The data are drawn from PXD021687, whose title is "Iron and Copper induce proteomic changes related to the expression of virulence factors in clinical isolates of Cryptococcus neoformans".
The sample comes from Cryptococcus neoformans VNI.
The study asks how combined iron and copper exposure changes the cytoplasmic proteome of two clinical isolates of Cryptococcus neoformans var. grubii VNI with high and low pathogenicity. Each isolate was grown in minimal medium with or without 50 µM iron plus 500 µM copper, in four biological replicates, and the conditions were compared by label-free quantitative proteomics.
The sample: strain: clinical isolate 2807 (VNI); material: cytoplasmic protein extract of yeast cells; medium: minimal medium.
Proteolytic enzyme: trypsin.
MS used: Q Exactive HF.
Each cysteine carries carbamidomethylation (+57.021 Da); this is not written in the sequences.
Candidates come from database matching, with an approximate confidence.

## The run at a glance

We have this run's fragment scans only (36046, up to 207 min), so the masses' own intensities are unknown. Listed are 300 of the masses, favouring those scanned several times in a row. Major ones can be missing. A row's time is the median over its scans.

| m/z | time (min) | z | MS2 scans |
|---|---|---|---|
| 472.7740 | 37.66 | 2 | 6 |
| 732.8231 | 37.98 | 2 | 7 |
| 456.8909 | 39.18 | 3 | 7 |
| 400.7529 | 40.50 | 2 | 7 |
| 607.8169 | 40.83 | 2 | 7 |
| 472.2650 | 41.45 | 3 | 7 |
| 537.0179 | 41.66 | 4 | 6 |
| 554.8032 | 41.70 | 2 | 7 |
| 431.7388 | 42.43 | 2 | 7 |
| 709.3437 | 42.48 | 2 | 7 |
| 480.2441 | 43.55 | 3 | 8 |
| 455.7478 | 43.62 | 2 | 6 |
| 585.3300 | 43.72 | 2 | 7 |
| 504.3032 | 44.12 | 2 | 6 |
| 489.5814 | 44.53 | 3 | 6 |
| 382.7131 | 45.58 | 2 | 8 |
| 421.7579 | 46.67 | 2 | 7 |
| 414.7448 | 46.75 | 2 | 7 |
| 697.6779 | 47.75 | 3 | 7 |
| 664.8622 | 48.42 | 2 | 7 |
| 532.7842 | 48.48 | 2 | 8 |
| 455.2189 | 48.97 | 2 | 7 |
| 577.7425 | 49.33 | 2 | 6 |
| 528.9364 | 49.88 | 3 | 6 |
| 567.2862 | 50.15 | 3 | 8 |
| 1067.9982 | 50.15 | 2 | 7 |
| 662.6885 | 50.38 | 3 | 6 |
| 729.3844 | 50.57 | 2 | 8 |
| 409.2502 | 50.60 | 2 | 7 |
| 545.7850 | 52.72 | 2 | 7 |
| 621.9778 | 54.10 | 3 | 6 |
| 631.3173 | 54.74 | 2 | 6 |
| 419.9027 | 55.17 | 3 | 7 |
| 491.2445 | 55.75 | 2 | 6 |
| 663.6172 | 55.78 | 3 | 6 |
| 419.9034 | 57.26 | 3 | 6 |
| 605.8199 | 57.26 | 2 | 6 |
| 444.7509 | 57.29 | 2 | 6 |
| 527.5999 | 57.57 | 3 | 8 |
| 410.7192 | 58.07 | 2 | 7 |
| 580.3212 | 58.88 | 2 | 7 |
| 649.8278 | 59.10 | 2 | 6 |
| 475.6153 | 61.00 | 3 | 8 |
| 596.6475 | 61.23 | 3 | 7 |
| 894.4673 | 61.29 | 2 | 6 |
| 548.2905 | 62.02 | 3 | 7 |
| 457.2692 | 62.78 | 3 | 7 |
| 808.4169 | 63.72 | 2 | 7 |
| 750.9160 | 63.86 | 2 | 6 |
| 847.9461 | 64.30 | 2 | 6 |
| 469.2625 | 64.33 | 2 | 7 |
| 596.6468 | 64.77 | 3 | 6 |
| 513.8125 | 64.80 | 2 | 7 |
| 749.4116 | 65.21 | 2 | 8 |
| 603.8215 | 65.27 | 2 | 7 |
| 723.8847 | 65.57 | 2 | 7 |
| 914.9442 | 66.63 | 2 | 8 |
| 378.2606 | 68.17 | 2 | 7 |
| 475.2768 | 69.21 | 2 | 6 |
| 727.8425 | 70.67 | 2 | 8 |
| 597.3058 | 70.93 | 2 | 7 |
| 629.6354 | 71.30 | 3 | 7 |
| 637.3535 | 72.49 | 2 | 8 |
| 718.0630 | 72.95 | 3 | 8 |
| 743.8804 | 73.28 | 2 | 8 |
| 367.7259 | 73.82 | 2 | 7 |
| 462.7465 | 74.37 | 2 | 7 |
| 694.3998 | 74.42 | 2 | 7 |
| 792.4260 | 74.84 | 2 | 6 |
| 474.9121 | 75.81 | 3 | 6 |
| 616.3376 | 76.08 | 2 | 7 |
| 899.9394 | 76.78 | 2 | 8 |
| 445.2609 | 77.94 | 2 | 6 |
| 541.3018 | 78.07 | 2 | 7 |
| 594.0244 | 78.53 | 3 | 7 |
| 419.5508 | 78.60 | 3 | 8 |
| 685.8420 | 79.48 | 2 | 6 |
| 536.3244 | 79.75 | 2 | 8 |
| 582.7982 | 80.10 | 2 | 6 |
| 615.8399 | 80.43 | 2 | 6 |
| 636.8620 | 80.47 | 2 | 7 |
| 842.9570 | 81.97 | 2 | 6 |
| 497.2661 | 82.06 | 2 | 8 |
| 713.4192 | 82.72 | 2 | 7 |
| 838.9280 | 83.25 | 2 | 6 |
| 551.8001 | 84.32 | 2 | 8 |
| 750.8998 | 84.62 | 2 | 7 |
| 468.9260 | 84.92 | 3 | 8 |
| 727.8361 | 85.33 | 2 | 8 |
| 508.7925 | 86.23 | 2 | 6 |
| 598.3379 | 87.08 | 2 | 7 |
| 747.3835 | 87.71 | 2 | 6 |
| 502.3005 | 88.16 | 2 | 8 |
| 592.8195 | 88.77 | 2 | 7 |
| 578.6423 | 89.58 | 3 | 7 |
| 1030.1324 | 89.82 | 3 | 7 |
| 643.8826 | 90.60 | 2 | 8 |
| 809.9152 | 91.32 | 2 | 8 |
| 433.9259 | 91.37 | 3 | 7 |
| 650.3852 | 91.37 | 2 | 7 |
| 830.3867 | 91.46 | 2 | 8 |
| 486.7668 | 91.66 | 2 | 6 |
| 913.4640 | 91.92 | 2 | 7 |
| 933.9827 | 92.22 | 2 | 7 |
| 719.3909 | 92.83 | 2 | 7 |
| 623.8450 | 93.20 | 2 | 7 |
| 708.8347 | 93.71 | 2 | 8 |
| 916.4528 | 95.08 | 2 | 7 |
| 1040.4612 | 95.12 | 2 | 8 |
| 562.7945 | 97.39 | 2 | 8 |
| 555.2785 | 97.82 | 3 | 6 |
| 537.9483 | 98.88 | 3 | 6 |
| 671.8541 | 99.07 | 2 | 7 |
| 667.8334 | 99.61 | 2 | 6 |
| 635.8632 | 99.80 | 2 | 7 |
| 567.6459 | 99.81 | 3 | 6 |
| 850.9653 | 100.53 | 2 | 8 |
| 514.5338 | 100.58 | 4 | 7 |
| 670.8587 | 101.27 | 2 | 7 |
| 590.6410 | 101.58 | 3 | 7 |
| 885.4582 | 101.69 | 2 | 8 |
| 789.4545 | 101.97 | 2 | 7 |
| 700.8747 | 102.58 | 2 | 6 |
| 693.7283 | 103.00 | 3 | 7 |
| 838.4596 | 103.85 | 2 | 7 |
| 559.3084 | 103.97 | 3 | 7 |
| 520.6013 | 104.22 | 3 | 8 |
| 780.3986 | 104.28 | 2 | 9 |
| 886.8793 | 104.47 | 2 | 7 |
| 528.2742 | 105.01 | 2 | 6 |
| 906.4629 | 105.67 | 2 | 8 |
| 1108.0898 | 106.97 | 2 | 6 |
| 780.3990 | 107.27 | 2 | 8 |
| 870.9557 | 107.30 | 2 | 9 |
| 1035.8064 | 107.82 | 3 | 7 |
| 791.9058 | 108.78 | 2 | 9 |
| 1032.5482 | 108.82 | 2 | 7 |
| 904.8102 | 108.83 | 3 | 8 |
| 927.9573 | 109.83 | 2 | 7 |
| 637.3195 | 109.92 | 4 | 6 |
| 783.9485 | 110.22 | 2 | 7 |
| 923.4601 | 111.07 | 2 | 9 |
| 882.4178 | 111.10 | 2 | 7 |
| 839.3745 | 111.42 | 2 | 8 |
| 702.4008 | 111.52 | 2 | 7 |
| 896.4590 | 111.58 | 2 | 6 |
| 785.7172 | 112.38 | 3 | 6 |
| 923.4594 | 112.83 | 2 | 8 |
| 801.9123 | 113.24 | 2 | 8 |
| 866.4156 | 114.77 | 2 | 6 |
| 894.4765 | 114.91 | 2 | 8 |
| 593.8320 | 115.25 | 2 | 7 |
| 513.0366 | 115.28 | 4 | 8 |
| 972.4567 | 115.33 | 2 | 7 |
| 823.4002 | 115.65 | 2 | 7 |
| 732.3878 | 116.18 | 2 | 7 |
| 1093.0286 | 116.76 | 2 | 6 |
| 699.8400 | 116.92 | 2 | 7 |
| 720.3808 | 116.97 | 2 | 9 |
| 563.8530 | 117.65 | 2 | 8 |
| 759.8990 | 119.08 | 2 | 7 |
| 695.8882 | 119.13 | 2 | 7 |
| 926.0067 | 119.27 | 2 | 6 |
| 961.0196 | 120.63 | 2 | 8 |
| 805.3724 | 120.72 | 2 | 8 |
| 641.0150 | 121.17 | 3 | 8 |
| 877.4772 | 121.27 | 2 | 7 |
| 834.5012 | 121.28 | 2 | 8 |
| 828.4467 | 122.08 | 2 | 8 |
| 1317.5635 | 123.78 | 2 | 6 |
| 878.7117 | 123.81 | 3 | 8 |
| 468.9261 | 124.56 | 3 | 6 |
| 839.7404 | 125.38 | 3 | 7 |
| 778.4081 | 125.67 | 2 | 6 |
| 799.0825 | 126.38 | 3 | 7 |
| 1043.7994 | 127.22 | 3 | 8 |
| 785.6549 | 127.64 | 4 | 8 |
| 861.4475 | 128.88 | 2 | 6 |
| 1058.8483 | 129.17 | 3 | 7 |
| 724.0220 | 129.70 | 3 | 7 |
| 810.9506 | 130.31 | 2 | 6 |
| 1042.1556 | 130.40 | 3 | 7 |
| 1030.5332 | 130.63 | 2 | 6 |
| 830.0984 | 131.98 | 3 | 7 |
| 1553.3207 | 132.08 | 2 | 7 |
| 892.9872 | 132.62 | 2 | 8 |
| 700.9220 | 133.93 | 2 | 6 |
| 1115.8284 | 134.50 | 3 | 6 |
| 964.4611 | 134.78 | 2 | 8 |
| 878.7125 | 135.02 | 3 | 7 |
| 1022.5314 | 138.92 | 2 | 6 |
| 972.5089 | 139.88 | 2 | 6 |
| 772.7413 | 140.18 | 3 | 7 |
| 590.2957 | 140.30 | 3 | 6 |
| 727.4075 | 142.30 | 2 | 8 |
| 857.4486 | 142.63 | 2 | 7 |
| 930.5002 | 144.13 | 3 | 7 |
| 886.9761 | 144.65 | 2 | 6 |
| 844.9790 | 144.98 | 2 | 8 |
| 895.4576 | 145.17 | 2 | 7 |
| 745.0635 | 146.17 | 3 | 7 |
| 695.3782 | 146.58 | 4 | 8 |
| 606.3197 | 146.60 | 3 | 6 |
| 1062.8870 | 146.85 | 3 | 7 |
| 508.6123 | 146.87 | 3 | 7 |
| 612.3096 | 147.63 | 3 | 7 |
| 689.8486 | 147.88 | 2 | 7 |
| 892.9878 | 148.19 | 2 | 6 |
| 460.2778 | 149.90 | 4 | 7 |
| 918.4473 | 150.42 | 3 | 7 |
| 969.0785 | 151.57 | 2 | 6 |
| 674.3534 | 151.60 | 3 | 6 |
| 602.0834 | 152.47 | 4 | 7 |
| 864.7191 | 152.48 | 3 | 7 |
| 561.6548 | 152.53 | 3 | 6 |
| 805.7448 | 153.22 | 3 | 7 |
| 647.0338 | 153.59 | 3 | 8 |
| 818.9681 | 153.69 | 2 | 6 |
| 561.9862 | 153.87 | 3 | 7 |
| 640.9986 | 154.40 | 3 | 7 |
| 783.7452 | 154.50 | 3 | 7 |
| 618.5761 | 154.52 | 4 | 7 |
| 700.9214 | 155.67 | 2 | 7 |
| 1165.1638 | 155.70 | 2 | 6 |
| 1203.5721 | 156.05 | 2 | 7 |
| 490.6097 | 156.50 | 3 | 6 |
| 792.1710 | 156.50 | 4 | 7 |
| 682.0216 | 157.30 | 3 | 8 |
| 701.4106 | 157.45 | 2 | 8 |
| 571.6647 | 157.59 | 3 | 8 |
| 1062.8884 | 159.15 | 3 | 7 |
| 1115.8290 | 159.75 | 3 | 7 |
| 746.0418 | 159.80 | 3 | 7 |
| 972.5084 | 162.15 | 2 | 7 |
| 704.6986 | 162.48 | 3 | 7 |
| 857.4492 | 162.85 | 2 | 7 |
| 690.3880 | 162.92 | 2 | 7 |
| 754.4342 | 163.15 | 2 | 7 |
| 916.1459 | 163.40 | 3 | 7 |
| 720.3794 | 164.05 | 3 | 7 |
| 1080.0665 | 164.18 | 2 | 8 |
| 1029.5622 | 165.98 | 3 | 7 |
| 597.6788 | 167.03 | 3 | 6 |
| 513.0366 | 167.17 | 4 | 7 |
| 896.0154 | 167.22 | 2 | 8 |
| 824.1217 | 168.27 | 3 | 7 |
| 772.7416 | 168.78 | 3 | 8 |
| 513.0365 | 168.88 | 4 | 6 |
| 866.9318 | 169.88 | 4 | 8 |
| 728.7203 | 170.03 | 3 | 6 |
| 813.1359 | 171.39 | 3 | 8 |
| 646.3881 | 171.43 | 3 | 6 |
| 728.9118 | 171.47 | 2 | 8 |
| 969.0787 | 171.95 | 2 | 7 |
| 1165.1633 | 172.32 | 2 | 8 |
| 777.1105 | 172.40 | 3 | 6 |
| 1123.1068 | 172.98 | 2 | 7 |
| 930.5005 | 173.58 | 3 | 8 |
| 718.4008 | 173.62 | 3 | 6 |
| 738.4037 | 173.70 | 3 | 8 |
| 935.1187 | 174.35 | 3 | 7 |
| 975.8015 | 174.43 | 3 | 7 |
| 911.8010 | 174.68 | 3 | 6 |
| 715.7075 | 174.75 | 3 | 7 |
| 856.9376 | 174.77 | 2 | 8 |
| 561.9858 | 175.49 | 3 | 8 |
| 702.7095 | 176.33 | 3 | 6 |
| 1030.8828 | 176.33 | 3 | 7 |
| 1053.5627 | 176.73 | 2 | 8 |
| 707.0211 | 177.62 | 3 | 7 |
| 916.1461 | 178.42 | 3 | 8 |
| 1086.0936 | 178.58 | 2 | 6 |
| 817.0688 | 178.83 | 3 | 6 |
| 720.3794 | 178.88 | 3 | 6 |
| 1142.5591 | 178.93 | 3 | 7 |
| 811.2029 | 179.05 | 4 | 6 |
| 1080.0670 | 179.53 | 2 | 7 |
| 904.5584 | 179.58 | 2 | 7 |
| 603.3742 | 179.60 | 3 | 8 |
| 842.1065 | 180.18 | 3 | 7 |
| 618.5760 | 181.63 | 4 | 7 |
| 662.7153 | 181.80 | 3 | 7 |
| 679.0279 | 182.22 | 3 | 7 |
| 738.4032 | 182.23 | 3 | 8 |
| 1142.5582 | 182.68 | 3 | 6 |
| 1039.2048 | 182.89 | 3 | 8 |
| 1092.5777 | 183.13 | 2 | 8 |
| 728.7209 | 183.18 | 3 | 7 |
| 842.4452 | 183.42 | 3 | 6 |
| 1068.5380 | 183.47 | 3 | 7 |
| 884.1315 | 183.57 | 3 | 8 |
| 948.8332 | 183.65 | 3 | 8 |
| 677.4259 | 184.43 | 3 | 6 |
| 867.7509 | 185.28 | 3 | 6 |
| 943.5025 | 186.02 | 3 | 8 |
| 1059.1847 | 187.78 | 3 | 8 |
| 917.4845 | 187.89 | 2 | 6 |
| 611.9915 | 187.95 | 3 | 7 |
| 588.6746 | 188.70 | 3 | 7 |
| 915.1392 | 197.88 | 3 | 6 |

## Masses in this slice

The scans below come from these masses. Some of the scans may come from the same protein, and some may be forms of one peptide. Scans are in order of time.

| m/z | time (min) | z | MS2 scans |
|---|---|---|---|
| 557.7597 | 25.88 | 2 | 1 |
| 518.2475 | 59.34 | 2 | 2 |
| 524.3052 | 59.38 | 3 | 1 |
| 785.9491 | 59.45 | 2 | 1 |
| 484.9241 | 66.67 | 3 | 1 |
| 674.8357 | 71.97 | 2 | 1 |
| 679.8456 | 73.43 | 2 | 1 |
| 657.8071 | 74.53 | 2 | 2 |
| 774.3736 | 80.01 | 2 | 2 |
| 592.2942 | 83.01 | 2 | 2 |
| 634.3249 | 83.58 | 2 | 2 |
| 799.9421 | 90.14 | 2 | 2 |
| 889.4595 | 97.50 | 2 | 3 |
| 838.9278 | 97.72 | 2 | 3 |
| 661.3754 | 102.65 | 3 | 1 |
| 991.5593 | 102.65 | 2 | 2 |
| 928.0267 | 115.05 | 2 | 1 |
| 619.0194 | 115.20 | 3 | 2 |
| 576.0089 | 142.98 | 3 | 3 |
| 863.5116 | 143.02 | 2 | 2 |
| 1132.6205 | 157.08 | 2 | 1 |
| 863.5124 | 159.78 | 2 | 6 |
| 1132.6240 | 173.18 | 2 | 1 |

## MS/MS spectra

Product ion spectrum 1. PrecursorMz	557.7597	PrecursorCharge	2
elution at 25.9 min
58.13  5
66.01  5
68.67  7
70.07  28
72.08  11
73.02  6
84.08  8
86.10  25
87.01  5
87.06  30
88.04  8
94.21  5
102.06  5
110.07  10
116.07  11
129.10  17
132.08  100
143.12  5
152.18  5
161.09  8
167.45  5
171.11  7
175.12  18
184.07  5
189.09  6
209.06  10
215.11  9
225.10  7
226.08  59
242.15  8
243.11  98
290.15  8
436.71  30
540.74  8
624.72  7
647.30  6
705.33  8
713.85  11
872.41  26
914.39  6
Peptide candidates:
- NQPQDEIDR (prob. 0.99)
From: NADH:ubiquinone reductase (non-electrogenic) (CNAG_00788, J9VK13)
Labelled peaks: P immonium (70.07), L/I immonium (86.10), a1 (87.06), D immonium (88.04), E immonium (102.06), y1 (175.12), a2 (215.11), b2-H2O (225.10), b2-NH3 (226.08), b2 (243.11), y2 (290.15), y7(2+) (436.71), y5 (647.30), y7 (872.41)

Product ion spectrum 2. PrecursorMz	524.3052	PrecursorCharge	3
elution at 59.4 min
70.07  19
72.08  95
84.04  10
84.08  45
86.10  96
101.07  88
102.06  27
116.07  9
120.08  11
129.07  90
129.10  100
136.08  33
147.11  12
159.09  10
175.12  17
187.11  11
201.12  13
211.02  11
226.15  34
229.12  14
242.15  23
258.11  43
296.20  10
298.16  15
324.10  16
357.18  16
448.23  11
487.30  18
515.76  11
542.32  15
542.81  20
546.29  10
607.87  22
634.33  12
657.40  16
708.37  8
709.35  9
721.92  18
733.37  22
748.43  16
Peptide candidates:
- GAEVIQPKPYVLTR (prob. 0.90)
From: NADH:ubiquinone reductase (non-electrogenic) (CNAG_00788, J9VK13)
Labelled peaks: P immonium (70.07), V immonium (72.08), E-H2O immonium (84.04), K-NH3 immonium (84.08), L/I immonium (86.10), a2 (101.07), E immonium (102.06), b2 (129.07), Y immonium (136.08), y1 (175.12), EV-CO internal (201.12), PK internal (226.15), EV internal (229.12), IQ internal (242.15), b3 (258.11), b4 (357.18), y8(2+) (487.30), y9-H2O(2+) (542.32), y9-NH3(2+) (542.81), y10(2+) (607.87), y11(2+) (657.40), y12(2+) (721.92), y6 (748.43)

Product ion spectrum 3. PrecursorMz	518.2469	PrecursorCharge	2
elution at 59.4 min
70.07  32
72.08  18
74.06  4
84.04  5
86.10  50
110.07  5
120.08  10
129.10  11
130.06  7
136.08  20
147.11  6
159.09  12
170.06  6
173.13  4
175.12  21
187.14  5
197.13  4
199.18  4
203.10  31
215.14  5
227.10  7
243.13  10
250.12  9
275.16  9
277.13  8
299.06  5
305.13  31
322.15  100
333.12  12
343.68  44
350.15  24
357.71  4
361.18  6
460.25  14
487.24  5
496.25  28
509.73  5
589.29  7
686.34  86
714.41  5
Peptide candidates:
- WYPEVADR (prob. 0.99)
From: NADH:ubiquinone reductase (non-electrogenic) (CNAG_00788, J9VK13)
Labelled peaks: P immonium (70.07), V immonium (72.08), E-H2O immonium (84.04), Y immonium (136.08), W immonium (159.09), y1 (175.12), PE internal (227.10), a2 (322.15), y6(2+) (343.68), b2 (350.15), y3 (361.18), y4 (460.25), prec-NH3(2+) (509.73), y5 (589.29), y6 (686.34)

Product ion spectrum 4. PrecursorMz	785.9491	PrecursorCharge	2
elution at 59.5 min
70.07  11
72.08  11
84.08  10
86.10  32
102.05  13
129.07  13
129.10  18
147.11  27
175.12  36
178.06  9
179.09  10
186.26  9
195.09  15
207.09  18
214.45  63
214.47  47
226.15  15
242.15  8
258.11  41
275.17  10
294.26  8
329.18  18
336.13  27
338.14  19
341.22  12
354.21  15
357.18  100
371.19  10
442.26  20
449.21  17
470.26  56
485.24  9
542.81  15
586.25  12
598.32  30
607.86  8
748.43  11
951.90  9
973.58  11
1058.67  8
The same neutral mass as scan 2, in a different charge state and at about the same time. Shared peaks include that scan's b2, b3, b4, y1, y6 and y10(2+).
Peptide candidates:
- GAEVIQPKPYVLTR (prob. 0.99)
From: NADH:ubiquinone reductase (non-electrogenic) (CNAG_00788, J9VK13)
Labelled peaks: P immonium (70.07), V immonium (72.08), K-NH3 immonium (84.08), L/I immonium (86.10), E immonium (102.05), b2 (129.07), y1 (175.12), PK internal (226.15), IQ internal (242.15), b3 (258.11), a4 (329.18), VIQ internal (341.22), QPK internal (354.21), b4 (357.18), a5 (442.26), b5 (470.26), y9-NH3(2+) (542.81), b6 (598.32), y10(2+) (607.86), y6 (748.43), y8 (973.58)

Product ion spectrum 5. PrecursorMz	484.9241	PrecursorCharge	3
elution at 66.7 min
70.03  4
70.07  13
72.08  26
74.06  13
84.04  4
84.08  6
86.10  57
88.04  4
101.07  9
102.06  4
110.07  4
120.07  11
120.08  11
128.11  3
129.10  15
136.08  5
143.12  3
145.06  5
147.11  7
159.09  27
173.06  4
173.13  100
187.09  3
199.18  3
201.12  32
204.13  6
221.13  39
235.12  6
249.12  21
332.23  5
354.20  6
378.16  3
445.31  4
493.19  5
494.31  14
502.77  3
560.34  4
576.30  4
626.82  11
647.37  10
Peptide candidates:
- TVTFEDISDIKGK (prob. 0.99)
From: NADH:ubiquinone reductase (non-electrogenic) (CNAG_00788, J9VK13)
Labelled peaks: V immonium (72.08), y1(2+) (74.06), E-H2O immonium (84.04), K-NH3 immonium (84.08), L/I immonium (86.10), D immonium (88.04), E immonium (102.06), F immonium (120.08), y1-H2O (129.10), y1 (147.11), a2 (173.13), b2 (201.12), y2 (204.13), TF-CO internal (221.13), TF internal (249.12), y3 (332.23), TFE internal (378.16), y4 (445.31), TFED internal (493.19), y9(2+) (502.77), y5 (560.34), y10(2+) (576.30), y11(2+) (626.82), y6 (647.37)

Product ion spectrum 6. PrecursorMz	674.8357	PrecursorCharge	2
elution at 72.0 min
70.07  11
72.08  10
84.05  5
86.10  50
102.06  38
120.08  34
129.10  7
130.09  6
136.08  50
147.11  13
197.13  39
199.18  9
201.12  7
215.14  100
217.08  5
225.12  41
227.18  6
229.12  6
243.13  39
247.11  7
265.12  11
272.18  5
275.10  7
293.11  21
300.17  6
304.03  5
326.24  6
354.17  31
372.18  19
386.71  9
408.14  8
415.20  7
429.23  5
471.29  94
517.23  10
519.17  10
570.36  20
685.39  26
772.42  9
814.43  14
Peptide candidates:
- EIEYEDVPNLK (prob. 0.99)
From: Oxidoreductase (CNAG_07782, J9VS16)
Labelled peaks: P immonium (70.07), V immonium (72.08), E-H2O immonium (84.05), L/I immonium (86.10), a1 (102.06), y1-H2O (129.10), y1-NH3 (130.09), Y immonium (136.08), y1 (147.11), VP internal (197.13), a2 (215.14), b2-H2O (225.12), b2 (243.13), EY-CO internal (265.12), EY-H2O internal (275.10), EY internal (293.11), b3-H2O (354.17), b3 (372.18), YED internal (408.14), y4 (471.29), b4-H2O (517.23), y5 (570.36), y6 (685.39), y7 (814.43)

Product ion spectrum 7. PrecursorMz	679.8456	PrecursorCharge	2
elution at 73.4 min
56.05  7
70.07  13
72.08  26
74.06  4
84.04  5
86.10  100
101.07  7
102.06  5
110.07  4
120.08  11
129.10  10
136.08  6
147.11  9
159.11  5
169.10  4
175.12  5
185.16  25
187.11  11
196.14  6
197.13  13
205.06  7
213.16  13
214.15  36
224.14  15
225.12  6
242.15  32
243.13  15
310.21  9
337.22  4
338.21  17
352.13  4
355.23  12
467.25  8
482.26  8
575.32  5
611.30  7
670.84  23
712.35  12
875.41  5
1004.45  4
Peptide candidates:
- QLIEYTESTFK (prob. 0.99)
From: NADH:ubiquinone reductase (non-electrogenic) (CNAG_00788, J9VK13)
Labelled peaks: T immonium (74.06), E-H2O immonium (84.04), L/I immonium (86.10), a1 (101.07), E immonium (102.06), F immonium (120.08), y1-H2O (129.10), Y immonium (136.08), y1 (147.11), a2 (214.15), b2-H2O (224.14), b2-NH3 (225.12), b2 (242.15), IE internal (243.13), b3-H2O (337.22), b3-NH3 (338.21), b3 (355.23), b4-NH3 (467.25), y4 (482.26), y5 (611.30), prec-H2O(2+) (670.84), y6 (712.35), y7 (875.41), y8 (1004.45)

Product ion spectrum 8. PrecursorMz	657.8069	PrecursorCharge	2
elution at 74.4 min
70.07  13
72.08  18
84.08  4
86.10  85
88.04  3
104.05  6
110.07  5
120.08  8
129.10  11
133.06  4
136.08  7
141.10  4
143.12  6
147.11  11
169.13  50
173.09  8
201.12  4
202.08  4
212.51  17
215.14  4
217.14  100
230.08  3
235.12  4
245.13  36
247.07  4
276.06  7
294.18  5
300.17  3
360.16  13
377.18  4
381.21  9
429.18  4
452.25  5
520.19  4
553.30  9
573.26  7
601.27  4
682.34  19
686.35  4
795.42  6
Peptide candidates:
- LMDCIETASFK (prob. 0.99)
From: NADH:ubiquinone reductase (non-electrogenic) (CNAG_00788, J9VK13)
Labelled peaks: K-NH3 immonium (84.08), L/I immonium (86.10), D immonium (88.04), M immonium (104.05), F immonium (120.08), y1-H2O (129.10), y1 (147.11), TA internal (173.09), a2 (217.14), b2 (245.13), MD internal (247.07), DC internal (276.06), y2 (294.18), b3 (360.16), y3 (381.21), y4 (452.25), b4 (520.19), y5 (553.30), y10(2+) (601.27), y6 (682.34), y7 (795.42)

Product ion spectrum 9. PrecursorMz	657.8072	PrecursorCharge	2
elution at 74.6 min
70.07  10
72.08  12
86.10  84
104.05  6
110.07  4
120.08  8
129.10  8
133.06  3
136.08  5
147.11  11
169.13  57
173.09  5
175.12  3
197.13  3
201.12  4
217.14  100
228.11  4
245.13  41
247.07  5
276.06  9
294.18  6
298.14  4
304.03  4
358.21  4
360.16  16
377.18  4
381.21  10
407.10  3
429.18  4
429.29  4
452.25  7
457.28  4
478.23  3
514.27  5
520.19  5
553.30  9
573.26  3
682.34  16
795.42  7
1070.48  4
Same precursor as scan 8 and at about the same time. Recurring here: scan 8's b4, y1, y2, y3, y4, y5, y6 and y7.
Peptide candidates:
- LMDCIETASFK (prob. 0.99)
From: NADH:ubiquinone reductase (non-electrogenic) (CNAG_00788, J9VK13)
Labelled peaks: L/I immonium (86.10), M immonium (104.05), F immonium (120.08), y1-H2O (129.10), y1 (147.11), TA internal (173.09), a2 (217.14), b2 (245.13), MD internal (247.07), DC internal (276.06), y2 (294.18), b3 (360.16), y3 (381.21), MDC internal (407.10), y4 (452.25), y8(2+) (478.23), b4 (520.19), y5 (553.30), y6 (682.34), y7 (795.42), y9 (1070.48)

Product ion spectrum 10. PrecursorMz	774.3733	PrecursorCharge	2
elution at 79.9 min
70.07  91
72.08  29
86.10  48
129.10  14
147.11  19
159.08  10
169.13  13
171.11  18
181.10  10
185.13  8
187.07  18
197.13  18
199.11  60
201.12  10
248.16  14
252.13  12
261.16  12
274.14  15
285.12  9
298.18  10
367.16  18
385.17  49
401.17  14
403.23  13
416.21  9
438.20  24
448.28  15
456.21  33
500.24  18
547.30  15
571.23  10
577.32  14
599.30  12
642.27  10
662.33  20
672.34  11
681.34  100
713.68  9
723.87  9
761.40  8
Peptide candidates:
- ADPTADASEIESLTK (prob. 0.99)
From: NADH:ubiquinone reductase (non-electrogenic) (CNAG_00788, J9VK13)
Labelled peaks: P immonium (70.07), L/I immonium (86.10), y1-H2O (129.10), y1 (147.11), a2 (159.08), PT-CO internal (171.11), PT-H2O internal (181.10), b2 (187.07), PT internal (199.11), SL internal (201.12), y2 (248.16), b4-H2O (367.16), b4 (385.17), b5-H2O (438.20), y4 (448.28), b5 (456.21), b6 (571.23), y5 (577.32), b7 (642.27), y13-H2O(2+) (672.34), y13(2+) (681.34)
Likely interfering peptide: VPTSDVSVVDLVCR, charge 2, m/z 773.40; its peaks: b2 (197.13), b3 (298.18), b5 (500.24), y4 (547.30), b6 (599.30), y5 (662.33), y6 (761.40)

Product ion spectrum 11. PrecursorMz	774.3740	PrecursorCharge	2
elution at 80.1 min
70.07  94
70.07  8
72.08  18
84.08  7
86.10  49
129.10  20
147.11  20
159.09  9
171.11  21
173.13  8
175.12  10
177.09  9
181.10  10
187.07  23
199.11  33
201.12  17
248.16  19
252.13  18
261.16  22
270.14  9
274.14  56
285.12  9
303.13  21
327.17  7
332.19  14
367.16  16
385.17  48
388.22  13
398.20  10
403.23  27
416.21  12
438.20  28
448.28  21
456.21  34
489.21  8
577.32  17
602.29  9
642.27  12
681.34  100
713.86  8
The same precursor as scan 10 and at about the same time. The peaks in common include that scan's b4, b5, b7, y1, y2, y4, y5 and y13(2+).
Peptide candidates:
- ADPTADASEIESLTK (prob. 0.99)
From: NADH:ubiquinone reductase (non-electrogenic) (CNAG_00788, J9VK13)
Labelled peaks: P immonium (70.07), K-NH3 immonium (84.08), L/I immonium (86.10), y1-H2O (129.10), y1 (147.11), PT-CO internal (171.11), PT-H2O internal (181.10), b2 (187.07), PT internal (199.11), y2 (248.16), PTA-H2O internal (252.13), PTA internal (270.14), b4-H2O (367.16), b4 (385.17), b5-H2O (438.20), y4 (448.28), b5 (456.21), y5 (577.32), b7 (642.27), y13(2+) (681.34)
Likely interfering peptide: ISGSAWDTDLVAAGGK, charge 2, m/z 774.39; its peaks: b2 (201.12), y3 (261.16), y4 (332.19), y5 (403.23), b5 (416.21), b6 (602.29)

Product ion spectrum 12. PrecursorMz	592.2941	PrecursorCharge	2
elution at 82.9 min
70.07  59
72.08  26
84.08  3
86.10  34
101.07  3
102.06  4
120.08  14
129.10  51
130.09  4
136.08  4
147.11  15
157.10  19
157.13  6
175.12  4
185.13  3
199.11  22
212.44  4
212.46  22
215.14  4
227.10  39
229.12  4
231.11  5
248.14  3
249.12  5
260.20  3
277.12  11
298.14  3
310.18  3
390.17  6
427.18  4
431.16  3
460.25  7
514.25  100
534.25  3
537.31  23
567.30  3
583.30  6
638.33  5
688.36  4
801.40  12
Peptide candidates:
- GVPEYACFLK (prob. 0.99)
From: NADH:ubiquinone reductase (non-electrogenic) (CNAG_00788, J9VK13)
Labelled peaks: P immonium (70.07), V immonium (72.08), K-NH3 immonium (84.08), L/I immonium (86.10), E immonium (102.06), F immonium (120.08), a2 (129.10), y1-NH3 (130.09), Y immonium (136.08), y1 (147.11), b2 (157.10), PE-CO internal (199.11), PE internal (227.10), y2 (260.20), PEY internal (390.17), y8(2+) (514.25), y4 (567.30), y5 (638.33), y6 (801.40)

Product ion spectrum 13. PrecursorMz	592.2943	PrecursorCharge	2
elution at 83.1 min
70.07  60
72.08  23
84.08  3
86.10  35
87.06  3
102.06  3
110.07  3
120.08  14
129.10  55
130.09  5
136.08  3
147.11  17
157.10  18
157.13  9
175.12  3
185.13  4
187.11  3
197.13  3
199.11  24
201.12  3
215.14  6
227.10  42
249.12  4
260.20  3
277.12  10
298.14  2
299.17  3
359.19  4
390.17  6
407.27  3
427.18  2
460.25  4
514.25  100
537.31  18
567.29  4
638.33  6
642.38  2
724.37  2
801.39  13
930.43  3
The same precursor as scan 12 and at about the same time. Shared peaks include that scan's b2, y1, y2, y4, y5, y6 and y8(2+).
Peptide candidates:
- GVPEYACFLK (prob. 0.99)
From: NADH:ubiquinone reductase (non-electrogenic) (CNAG_00788, J9VK13)
Labelled peaks: P immonium (70.07), V immonium (72.08), K-NH3 immonium (84.08), L/I immonium (86.10), E immonium (102.06), F immonium (120.08), a2 (129.10), y1-NH3 (130.09), Y immonium (136.08), y1 (147.11), b2 (157.10), VP internal (197.13), PE-CO internal (199.11), PE internal (227.10), y2 (260.20), PEY internal (390.17), y3 (407.27), y8(2+) (514.25), y4 (567.29), y5 (638.33), y6 (801.39), y7 (930.43)

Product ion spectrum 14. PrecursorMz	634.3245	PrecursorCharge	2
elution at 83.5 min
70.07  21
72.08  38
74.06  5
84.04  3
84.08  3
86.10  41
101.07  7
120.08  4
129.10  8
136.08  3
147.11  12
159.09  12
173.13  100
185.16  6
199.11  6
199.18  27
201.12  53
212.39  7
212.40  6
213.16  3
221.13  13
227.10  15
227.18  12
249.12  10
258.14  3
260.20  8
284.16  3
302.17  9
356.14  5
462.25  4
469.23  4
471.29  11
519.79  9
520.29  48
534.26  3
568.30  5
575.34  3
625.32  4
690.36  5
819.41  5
Relative to scan 5, this peptide measures about 185.12 Da lighter. Shared peaks include scan 5's b2 and y1. Moved by the same mass, divided by the ion's charge: that scan's y4 to 260.20 (y2 here), y6 to 462.25 (y4 here), y11(2+) to 534.26 (y9(2+) here).
Peptide candidates:
- TVTFEDISDIK (prob. 0.99)
From: NADH:ubiquinone reductase (non-electrogenic) (CNAG_00788, J9VK13)
Labelled peaks: V immonium (72.08), a1 (74.06), E-H2O immonium (84.04), K-NH3 immonium (84.08), L/I immonium (86.10), F immonium (120.08), y1-H2O (129.10), y1 (147.11), a2 (173.13), b2 (201.12), TF-CO internal (221.13), TF internal (249.12), y2 (260.20), b3-H2O (284.16), b3 (302.17), y4 (462.25), y9(2+) (534.26), y5 (575.34), prec-H2O(2+) (625.32), y6 (690.36), y7 (819.41)

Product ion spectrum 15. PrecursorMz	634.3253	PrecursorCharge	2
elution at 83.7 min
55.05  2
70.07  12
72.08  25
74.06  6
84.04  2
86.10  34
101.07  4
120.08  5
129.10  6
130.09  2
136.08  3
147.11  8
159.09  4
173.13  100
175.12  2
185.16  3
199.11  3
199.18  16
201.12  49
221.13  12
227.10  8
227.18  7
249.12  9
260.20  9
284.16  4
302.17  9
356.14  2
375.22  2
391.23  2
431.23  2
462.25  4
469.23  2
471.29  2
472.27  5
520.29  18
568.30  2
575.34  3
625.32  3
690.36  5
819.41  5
The same precursor as scan 14 and at about the same time. Recurring here: scan 14's b2, b3, y1, y2, y4, y5, y6 and y7.
Peptide candidates:
- TVTFEDISDIK (prob. 0.99)
From: NADH:ubiquinone reductase (non-electrogenic) (CNAG_00788, J9VK13)
Labelled peaks: V immonium (72.08), a1 (74.06), E-H2O immonium (84.04), L/I immonium (86.10), F immonium (120.08), y1-H2O (129.10), y1-NH3 (130.09), y1 (147.11), a2 (173.13), b2 (201.12), TF-CO internal (221.13), TF internal (249.12), y2 (260.20), b3-H2O (284.16), b3 (302.17), y3 (375.22), b4-H2O (431.23), y4 (462.25), y5 (575.34), prec-H2O(2+) (625.32), y6 (690.36), y7 (819.41)

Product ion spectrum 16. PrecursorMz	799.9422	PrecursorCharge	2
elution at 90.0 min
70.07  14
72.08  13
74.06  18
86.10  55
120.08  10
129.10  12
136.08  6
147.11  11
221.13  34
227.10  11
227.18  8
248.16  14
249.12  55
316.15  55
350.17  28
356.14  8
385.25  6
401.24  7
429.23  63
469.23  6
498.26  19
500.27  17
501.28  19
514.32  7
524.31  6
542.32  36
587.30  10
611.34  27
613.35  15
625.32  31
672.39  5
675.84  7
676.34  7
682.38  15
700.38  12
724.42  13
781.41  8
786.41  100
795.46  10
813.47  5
Peptide candidates:
- SDILIASLPSTPQTR (prob. 0.99)
From: Oxidoreductase (CNAG_07782, J9VS16)
Labelled peaks: P immonium (70.07), T immonium (74.06), L/I immonium (86.10), IL internal (227.18), b3 (316.15), LIAS internal (385.25), a4 (401.24), b4 (429.23), y4 (501.28), a5 (514.32), b5-H2O (524.31), b5 (542.32), b6 (613.35), a7 (672.39), b7-H2O (682.38), b7 (700.38), y7 (786.41), b8-H2O (795.46), b8 (813.47)

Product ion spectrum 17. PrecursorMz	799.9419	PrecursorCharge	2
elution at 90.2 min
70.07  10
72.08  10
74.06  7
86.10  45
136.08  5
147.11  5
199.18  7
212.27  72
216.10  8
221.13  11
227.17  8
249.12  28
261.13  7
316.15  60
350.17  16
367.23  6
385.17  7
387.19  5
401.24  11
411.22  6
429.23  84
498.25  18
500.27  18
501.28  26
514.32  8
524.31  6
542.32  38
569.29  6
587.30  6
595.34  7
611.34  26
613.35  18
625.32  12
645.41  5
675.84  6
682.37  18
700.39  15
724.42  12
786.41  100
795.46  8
The same precursor as scan 16 and at about the same time. Shared peaks include scan 16's b3, b4, b5, b6, b7, y4 and y7.
Peptide candidates:
- SDILIASLPSTPQTR (prob. 0.99)
From: Oxidoreductase (CNAG_07782, J9VS16)
Labelled peaks: P immonium (70.07), T immonium (74.06), L/I immonium (86.10), IL-CO internal (199.18), IL internal (227.17), b3 (316.15), a4 (401.24), b4-H2O (411.22), b4 (429.23), y4 (501.28), a5 (514.32), b5-H2O (524.31), b5 (542.32), b6-H2O (595.34), b6 (613.35), b7-H2O (682.37), b7 (700.39), y7 (786.41), b8-H2O (795.46)

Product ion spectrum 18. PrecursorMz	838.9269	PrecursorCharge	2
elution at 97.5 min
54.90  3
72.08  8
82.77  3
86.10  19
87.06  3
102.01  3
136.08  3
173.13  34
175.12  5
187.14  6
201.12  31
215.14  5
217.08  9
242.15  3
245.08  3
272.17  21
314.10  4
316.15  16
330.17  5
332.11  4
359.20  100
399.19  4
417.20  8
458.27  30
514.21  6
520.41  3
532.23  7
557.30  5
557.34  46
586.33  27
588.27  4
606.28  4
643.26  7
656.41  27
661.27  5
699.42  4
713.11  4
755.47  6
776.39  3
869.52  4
Peptide candidates:
- SLDTDEFNVVVVSPR (prob. 0.99)
From: NADH:ubiquinone reductase (non-electrogenic) (CNAG_00788, J9VK13)
Labelled peaks: V immonium (72.08), L/I immonium (86.10), N immonium (87.06), a2 (173.13), y1 (175.12), b2 (201.12), DT internal (217.08), DE internal (245.08), y2 (272.17), DTD-H2O internal (314.10), b3 (316.15), DTD internal (332.11), y3 (359.20), b4-H2O (399.19), b4 (417.20), y4 (458.27), b5-H2O (514.21), b5 (532.23), y5 (557.34), b6-H2O (643.26), y6 (656.41), b6 (661.27), y7 (755.47), y8 (869.52)
Likely interfering peptide: TLDEFVATTIPSQVR, charge 2, m/z 838.95; its peaks: b2 (215.14), b3 (330.17), y5 (586.33), b5 (606.28), y6 (699.42), b7 (776.39)

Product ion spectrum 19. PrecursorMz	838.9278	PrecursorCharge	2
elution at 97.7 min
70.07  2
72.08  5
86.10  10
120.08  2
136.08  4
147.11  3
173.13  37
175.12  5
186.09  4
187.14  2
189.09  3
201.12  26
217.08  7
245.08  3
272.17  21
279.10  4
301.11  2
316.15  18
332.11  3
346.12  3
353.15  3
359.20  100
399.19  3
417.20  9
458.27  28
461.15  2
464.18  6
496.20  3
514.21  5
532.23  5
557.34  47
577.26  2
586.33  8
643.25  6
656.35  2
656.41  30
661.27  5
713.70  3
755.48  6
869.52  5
The same precursor as scan 18 and at about the same time. Recurring here: scan 18's y1, y2, y3, y4, y5, y6, y7 and y8.
Peptide candidates:
- SLDTDEFNVVVVSPR (prob. 0.99)
From: NADH:ubiquinone reductase (non-electrogenic) (CNAG_00788, J9VK13)
Labelled peaks: P immonium (70.07), V immonium (72.08), L/I immonium (86.10), F immonium (120.08), a2 (173.13), y1 (175.12), DT-CO internal (189.09), b2 (201.12), DT internal (217.08), DE internal (245.08), y2 (272.17), b3 (316.15), DTD internal (332.11), TDE internal (346.12), y3 (359.20), b4-H2O (399.19), b4 (417.20), y4 (458.27), DTDE internal (461.15), b5-H2O (514.21), b5 (532.23), y5 (557.34), b6-H2O (643.25), y6 (656.41), b6 (661.27), y7 (755.48), y8 (869.52)

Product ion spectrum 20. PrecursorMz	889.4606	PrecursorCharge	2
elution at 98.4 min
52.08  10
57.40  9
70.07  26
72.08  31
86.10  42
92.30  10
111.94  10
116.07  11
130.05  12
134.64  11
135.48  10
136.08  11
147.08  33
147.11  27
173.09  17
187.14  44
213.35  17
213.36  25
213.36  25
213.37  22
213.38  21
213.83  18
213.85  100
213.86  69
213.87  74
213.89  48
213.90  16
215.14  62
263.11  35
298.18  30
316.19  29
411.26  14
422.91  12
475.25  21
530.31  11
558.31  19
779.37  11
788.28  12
Peptide candidates: no confident match

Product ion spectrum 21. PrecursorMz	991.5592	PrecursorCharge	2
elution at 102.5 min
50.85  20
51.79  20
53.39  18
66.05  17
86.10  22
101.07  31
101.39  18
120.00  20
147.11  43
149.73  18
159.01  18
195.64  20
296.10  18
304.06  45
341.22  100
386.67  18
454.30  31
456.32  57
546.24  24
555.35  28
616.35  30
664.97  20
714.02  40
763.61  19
Peptide candidates:
- LVQLTSAGANLALNCPVLK (prob. 0.90)
From: Oxidoreductase (CNAG_07782, J9VS16)
Labelled peaks: L/I immonium (86.10), Q immonium (101.07), y1 (147.11), b3 (341.22), b4 (454.30), y4 (456.32), b5 (555.35), y5 (616.35)

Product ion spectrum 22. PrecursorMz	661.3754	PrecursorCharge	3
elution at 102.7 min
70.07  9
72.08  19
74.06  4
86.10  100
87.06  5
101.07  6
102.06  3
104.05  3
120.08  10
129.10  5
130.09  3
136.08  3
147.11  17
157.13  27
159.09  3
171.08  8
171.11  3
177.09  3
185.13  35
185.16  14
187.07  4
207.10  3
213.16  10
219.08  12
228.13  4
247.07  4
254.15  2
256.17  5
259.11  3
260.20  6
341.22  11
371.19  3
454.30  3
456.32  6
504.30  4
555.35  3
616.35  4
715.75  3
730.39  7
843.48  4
The same neutral mass as scan 21, in a different charge state and at about the same time. The peaks in common include scan 21's b3, b4, b5, y1, y4 and y5.
Peptide candidates:
- LVQLTSAGANLALNCPVLK (prob. 0.99)
From: Oxidoreductase (CNAG_07782, J9VS16)
Labelled peaks: P immonium (70.07), V immonium (72.08), y1(2+) (74.06), L/I immonium (86.10), N immonium (87.06), Q immonium (101.07), y1-H2O (129.10), y1-NH3 (130.09), y1 (147.11), LA-CO internal (157.13), LA internal (185.13), a2 (185.16), b2 (213.16), VQ internal (228.13), y2 (260.20), b3 (341.22), b4 (454.30), y4 (456.32), b5 (555.35), y5 (616.35), y6 (730.39), y7 (843.48)

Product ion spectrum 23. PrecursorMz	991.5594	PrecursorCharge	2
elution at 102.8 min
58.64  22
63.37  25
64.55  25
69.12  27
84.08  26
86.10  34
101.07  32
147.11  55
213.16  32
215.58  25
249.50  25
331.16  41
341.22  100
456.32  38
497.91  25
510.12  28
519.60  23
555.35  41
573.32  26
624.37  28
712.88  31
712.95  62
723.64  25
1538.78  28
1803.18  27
Same neutral mass as scan 22, in a different charge state and at about the same time. Shared peaks include scan 22's b2, b3, b5, y1 and y4.
Peptide candidates:
- LVQLTSAGANLALNCPVLK (prob. 0.90)
From: Oxidoreductase (CNAG_07782, J9VS16)
Labelled peaks: K-NH3 immonium (84.08), L/I immonium (86.10), Q immonium (101.07), y1 (147.11), b2 (213.16), b3 (341.22), y4 (456.32), b5 (555.35), b6-H2O (624.37)

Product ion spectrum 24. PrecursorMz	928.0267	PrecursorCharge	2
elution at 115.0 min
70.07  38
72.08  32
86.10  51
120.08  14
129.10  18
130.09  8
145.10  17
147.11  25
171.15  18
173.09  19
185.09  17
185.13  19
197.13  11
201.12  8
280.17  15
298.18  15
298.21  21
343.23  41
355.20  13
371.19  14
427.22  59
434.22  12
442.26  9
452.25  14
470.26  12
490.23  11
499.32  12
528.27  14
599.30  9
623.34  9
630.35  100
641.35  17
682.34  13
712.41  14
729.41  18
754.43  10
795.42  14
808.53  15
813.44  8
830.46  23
Peptide candidates:
- TAPSLETLIVTVPVSAEK (prob. 0.99)
From: Oxidoreductase (CNAG_07782, J9VS16)
Labelled peaks: P immonium (70.07), V immonium (72.08), L/I immonium (86.10), y1-H2O (129.10), y1-NH3 (130.09), a2 (145.10), y1 (147.11), b2 (173.09), PS internal (185.09), VP internal (197.13), SL internal (201.12), PSL-H2O internal (280.17), PSL internal (298.18), PVSA internal (355.20), PSLE internal (427.22), y4 (434.22), a5 (442.26), b5-H2O (452.25), b5 (470.26), PSLET internal (528.27), b6 (599.30), y6 (630.35), PSLETL internal (641.35), b7-H2O (682.34), y7 (729.41), b8-H2O (795.42), b8 (813.44), y8 (830.46)

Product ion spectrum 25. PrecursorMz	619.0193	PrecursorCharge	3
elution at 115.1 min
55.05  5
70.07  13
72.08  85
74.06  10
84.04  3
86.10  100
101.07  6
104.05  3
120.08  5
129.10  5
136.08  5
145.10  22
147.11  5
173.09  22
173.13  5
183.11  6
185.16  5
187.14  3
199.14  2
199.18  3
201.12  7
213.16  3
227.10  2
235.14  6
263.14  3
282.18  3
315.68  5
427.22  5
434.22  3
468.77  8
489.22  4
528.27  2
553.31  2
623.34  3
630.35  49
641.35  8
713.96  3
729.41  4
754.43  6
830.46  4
The same neutral mass as scan 24, at another charge and at about the same time. Shared peaks include that scan's b2, y1, y4, y6, y7 and y8.
Peptide candidates:
- TAPSLETLIVTVPVSAEK (prob. 0.90)
From: Oxidoreductase (CNAG_07782, J9VS16)
Labelled peaks: P immonium (70.07), V immonium (72.08), y1(2+) (74.06), E-H2O immonium (84.04), L/I immonium (86.10), y1-H2O (129.10), a2 (145.10), y1 (147.11), b2 (173.09), SL-CO internal (173.13), SL-H2O internal (183.11), IV-CO internal (185.16), SL internal (201.12), IV internal (213.16), y6(2+) (315.68), PSLE internal (427.22), y4 (434.22), PSLET internal (528.27), y6 (630.35), PSLETL internal (641.35), y7 (729.41), y8 (830.46)

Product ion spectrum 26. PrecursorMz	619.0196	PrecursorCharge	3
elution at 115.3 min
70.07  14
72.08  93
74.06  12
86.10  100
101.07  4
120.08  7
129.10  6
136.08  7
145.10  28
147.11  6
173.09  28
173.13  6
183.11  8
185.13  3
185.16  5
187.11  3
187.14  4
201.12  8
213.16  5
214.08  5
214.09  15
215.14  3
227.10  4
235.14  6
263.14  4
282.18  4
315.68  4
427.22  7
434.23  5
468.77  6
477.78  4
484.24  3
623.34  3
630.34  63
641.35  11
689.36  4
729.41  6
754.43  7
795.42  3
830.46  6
The same precursor as scan 25 and at about the same time. Recurring here: that scan's b2, y1, y1(2+), y4, y6, y6(2+), y7 and y8.
Peptide candidates:
- TAPSLETLIVTVPVSAEK (prob. 0.90)
From: Oxidoreductase (CNAG_07782, J9VS16)
Labelled peaks: P immonium (70.07), V immonium (72.08), y1(2+) (74.06), L/I immonium (86.10), y1-H2O (129.10), a2 (145.10), y1 (147.11), b2 (173.09), SL-CO internal (173.13), SL-H2O internal (183.11), IV-CO internal (185.16), VS internal (187.11), TL-CO internal (187.14), SL internal (201.12), IV internal (213.16), TL internal (215.14), y6(2+) (315.68), PSLE internal (427.22), y4 (434.23), PVSAE internal (484.24), y6 (630.34), PSLETL internal (641.35), y7 (729.41), b8-H2O (795.42), y8 (830.46)

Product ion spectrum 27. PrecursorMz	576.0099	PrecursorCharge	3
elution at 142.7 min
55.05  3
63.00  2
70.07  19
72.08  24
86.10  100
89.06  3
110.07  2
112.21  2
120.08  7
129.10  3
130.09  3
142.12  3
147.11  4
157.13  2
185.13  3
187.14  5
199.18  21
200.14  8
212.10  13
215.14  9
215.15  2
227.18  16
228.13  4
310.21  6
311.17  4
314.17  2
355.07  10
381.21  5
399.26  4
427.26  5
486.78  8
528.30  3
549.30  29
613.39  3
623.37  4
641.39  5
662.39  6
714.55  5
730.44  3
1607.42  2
Peptide candidates:
- ITLIEALPNVLPAFSK (prob. 0.90)
From: NADH:ubiquinone reductase (non-electrogenic) (CNAG_00788, J9VK13)
Labelled peaks: P immonium (70.07), V immonium (72.08), L/I immonium (86.10), F immonium (120.08), y1-H2O (129.10), y1-NH3 (130.09), y1 (147.11), AL-CO internal (157.13), AL internal (185.13), a2 (187.14), LI-CO internal (199.18), PN internal (212.10), b2 (215.14), LI internal (227.18), b3-H2O (310.21), PNV internal (311.17), IEA internal (314.17), y3 (381.21), LIEA internal (427.26), y9(2+) (486.78), y5 (549.30), a6 (613.39), b6-H2O (623.37), b6 (641.39), y6 (662.39)

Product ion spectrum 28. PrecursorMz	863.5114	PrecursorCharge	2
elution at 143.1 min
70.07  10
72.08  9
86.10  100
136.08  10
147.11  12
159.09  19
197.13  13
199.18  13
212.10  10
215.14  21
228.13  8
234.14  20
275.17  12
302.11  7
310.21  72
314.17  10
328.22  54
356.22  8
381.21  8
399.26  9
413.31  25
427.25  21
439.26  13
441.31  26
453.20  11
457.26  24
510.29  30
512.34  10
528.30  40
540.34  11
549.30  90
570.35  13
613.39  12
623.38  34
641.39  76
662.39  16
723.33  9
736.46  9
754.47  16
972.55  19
The same neutral mass as scan 27, in a different charge state and at about the same time. Shared peaks include scan 27's b2, b6, y1, y3, y5 and y6.
Peptide candidates:
- ITLIEALPNVLPAFSK (prob. 0.99)
From: NADH:ubiquinone reductase (non-electrogenic) (CNAG_00788, J9VK13)
Labelled peaks: P immonium (70.07), V immonium (72.08), L/I immonium (86.10), y1 (147.11), b2-H2O (197.13), PN internal (212.10), b2 (215.14), y2 (234.14), b3-H2O (310.21), IEA internal (314.17), b3 (328.22), LIE internal (356.22), y3 (381.21), a4 (413.31), LIEA internal (427.25), b4 (441.31), TLIE internal (457.26), y5 (549.30), b5 (570.35), a6 (613.39), b6-H2O (623.38), b6 (641.39), y6 (662.39), b7-H2O (736.46), b7 (754.47), y9 (972.55)

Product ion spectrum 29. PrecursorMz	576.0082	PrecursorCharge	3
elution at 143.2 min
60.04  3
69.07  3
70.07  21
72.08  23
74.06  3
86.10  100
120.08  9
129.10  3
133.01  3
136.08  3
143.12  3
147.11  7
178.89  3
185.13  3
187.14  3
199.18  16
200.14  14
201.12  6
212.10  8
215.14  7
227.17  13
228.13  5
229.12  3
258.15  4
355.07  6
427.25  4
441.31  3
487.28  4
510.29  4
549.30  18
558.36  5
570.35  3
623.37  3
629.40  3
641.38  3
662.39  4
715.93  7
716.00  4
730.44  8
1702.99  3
Same precursor as scan 27. The peaks in common include scan 27's b2, b6, y1, y5 and y6.
Peptide candidates:
- ITLIEALPNVLPAFSK (prob. 0.90)
From: NADH:ubiquinone reductase (non-electrogenic) (CNAG_00788, J9VK13)
Labelled peaks: S immonium (60.04), P immonium (70.07), V immonium (72.08), y1(2+) (74.06), L/I immonium (86.10), F immonium (120.08), y1-H2O (129.10), y1 (147.11), AL internal (185.13), a2 (187.14), LI-CO internal (199.18), PN internal (212.10), b2 (215.14), LI internal (227.17), LIEA internal (427.25), b4 (441.31), y5 (549.30), b5 (570.35), b6-H2O (623.37), b6 (641.38), y6 (662.39)

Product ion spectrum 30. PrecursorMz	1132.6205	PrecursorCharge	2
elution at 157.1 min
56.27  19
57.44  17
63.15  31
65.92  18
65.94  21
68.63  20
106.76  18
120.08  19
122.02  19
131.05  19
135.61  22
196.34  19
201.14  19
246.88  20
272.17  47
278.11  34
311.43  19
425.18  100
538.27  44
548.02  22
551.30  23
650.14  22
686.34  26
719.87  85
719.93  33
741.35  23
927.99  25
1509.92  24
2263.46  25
Peptide candidates:
- NYFLFTPLLPSVTVGTLEPR (prob. 0.60)
From: NADH:ubiquinone reductase (non-electrogenic) (CNAG_00788, J9VK13), if the peptide is right
Labelled peaks: F immonium (120.08), y2 (272.17), b2 (278.11), b3 (425.18), b4 (538.27)

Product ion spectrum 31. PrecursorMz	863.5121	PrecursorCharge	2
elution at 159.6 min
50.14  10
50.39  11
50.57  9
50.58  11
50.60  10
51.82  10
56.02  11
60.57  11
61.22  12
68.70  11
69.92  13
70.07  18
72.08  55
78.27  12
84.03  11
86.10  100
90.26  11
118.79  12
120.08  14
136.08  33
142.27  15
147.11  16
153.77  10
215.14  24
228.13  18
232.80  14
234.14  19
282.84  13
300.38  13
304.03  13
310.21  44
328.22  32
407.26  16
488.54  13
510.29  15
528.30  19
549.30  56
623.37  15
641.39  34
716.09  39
Same precursor as scan 28, but 16 min later. Shared peaks include that scan's b2, b3, b6, y1, y2 and y5.
Peptide candidates:
- ITLIEALPNVLPAFSK (prob. 0.90)
From: NADH:ubiquinone reductase (non-electrogenic) (CNAG_00788, J9VK13)
Labelled peaks: P immonium (70.07), V immonium (72.08), L/I immonium (86.10), F immonium (120.08), y1 (147.11), b2 (215.14), y2 (234.14), b3-H2O (310.21), b3 (328.22), y5 (549.30), b6-H2O (623.37), b6 (641.39)

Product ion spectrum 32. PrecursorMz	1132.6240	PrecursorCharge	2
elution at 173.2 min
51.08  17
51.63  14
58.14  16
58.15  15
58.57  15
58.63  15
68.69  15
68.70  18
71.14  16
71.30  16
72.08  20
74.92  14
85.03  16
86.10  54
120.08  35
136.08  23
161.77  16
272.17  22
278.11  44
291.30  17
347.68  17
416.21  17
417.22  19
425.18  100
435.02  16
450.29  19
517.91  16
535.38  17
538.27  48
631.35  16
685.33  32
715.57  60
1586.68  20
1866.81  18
Peptide candidates:
- NYFLFTPLLPSVTVGTLEPR (prob. 0.90)
From: NADH:ubiquinone reductase (non-electrogenic) (CNAG_00788, J9VK13)
Labelled peaks: V immonium (72.08), L/I immonium (86.10), F immonium (120.08), Y immonium (136.08), y2 (272.17), b2 (278.11), b3 (425.18), b4 (538.27), b5 (685.33)

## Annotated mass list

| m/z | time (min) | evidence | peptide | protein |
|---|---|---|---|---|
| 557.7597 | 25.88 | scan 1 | NQPQDEIDR | NADH:ubiquinone reductase (non-electrogenic) (J9VK13) |
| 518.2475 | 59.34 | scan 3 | WYPEVADR | NADH:ubiquinone reductase (non-electrogenic) (J9VK13) |
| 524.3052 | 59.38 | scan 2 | GAEVIQPKPYVLTR | NADH:ubiquinone reductase (non-electrogenic) (J9VK13) |
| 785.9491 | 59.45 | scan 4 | GAEVIQPKPYVLTR | NADH:ubiquinone reductase (non-electrogenic) (J9VK13) |
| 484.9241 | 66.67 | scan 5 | TVTFEDISDIKGK | NADH:ubiquinone reductase (non-electrogenic) (J9VK13) |
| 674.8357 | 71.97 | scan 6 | EIEYEDVPNLK | Oxidoreductase (J9VS16) |
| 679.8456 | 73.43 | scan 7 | QLIEYTESTFK | NADH:ubiquinone reductase (non-electrogenic) (J9VK13) |
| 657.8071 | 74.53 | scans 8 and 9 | LMDCIETASFK | NADH:ubiquinone reductase (non-electrogenic) (J9VK13) |
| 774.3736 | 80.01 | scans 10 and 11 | ADPTADASEIESLTK | NADH:ubiquinone reductase (non-electrogenic) (J9VK13) |
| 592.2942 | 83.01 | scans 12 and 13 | GVPEYACFLK | NADH:ubiquinone reductase (non-electrogenic) (J9VK13) |
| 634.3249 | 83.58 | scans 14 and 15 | TVTFEDISDIK | NADH:ubiquinone reductase (non-electrogenic) (J9VK13) |
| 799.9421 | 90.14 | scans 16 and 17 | SDILIASLPSTPQTR | Oxidoreductase (J9VS16) |
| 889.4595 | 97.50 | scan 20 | unlabelled | - |
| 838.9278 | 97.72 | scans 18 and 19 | SLDTDEFNVVVVSPR | NADH:ubiquinone reductase (non-electrogenic) (J9VK13) |
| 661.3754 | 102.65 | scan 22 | LVQLTSAGANLALNCPVLK | Oxidoreductase (J9VS16) |
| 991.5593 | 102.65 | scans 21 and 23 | LVQLTSAGANLALNCPVLK | Oxidoreductase (J9VS16) |
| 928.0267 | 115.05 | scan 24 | TAPSLETLIVTVPVSAEK | Oxidoreductase (J9VS16) |
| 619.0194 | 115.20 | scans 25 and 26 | TAPSLETLIVTVPVSAEK | Oxidoreductase (J9VS16) |
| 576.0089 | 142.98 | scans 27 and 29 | ITLIEALPNVLPAFSK | NADH:ubiquinone reductase (non-electrogenic) (J9VK13) |
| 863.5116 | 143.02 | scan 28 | ITLIEALPNVLPAFSK | NADH:ubiquinone reductase (non-electrogenic) (J9VK13) |
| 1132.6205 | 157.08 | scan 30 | NYFLFTPLLPSVTVGTLEPR (uncertain) | NADH:ubiquinone reductase (non-electrogenic) (J9VK13), if the peptide is right |
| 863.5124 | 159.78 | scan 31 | ITLIEALPNVLPAFSK | NADH:ubiquinone reductase (non-electrogenic) (J9VK13) |
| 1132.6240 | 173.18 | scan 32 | NYFLFTPLLPSVTVGTLEPR | NADH:ubiquinone reductase (non-electrogenic) (J9VK13) |

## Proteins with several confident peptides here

- Scans 1, 2, 3, 4, 5, 7, 8, 9, 10, 11, 12, 13, 14, 15, 18, 19, 27, 28, 29, 31 and 32: 12 peptides of NADH:ubiquinone reductase (non-electrogenic) (CNAG_00788, J9VK13). These scans cover residues 55-68, 129-163, 196-208, 234-243, 255-274, 305-312, 315-341 and 468-482 of its 565 residues. Scan 30 may belong here too.
- Scans 6, 16, 17, 21, 22, 23, 24, 25 and 26: 4 peptides of Oxidoreductase (CNAG_07782, J9VS16). These scans cover residues 53-70, 111-140 and 286-300 of its 409 residues.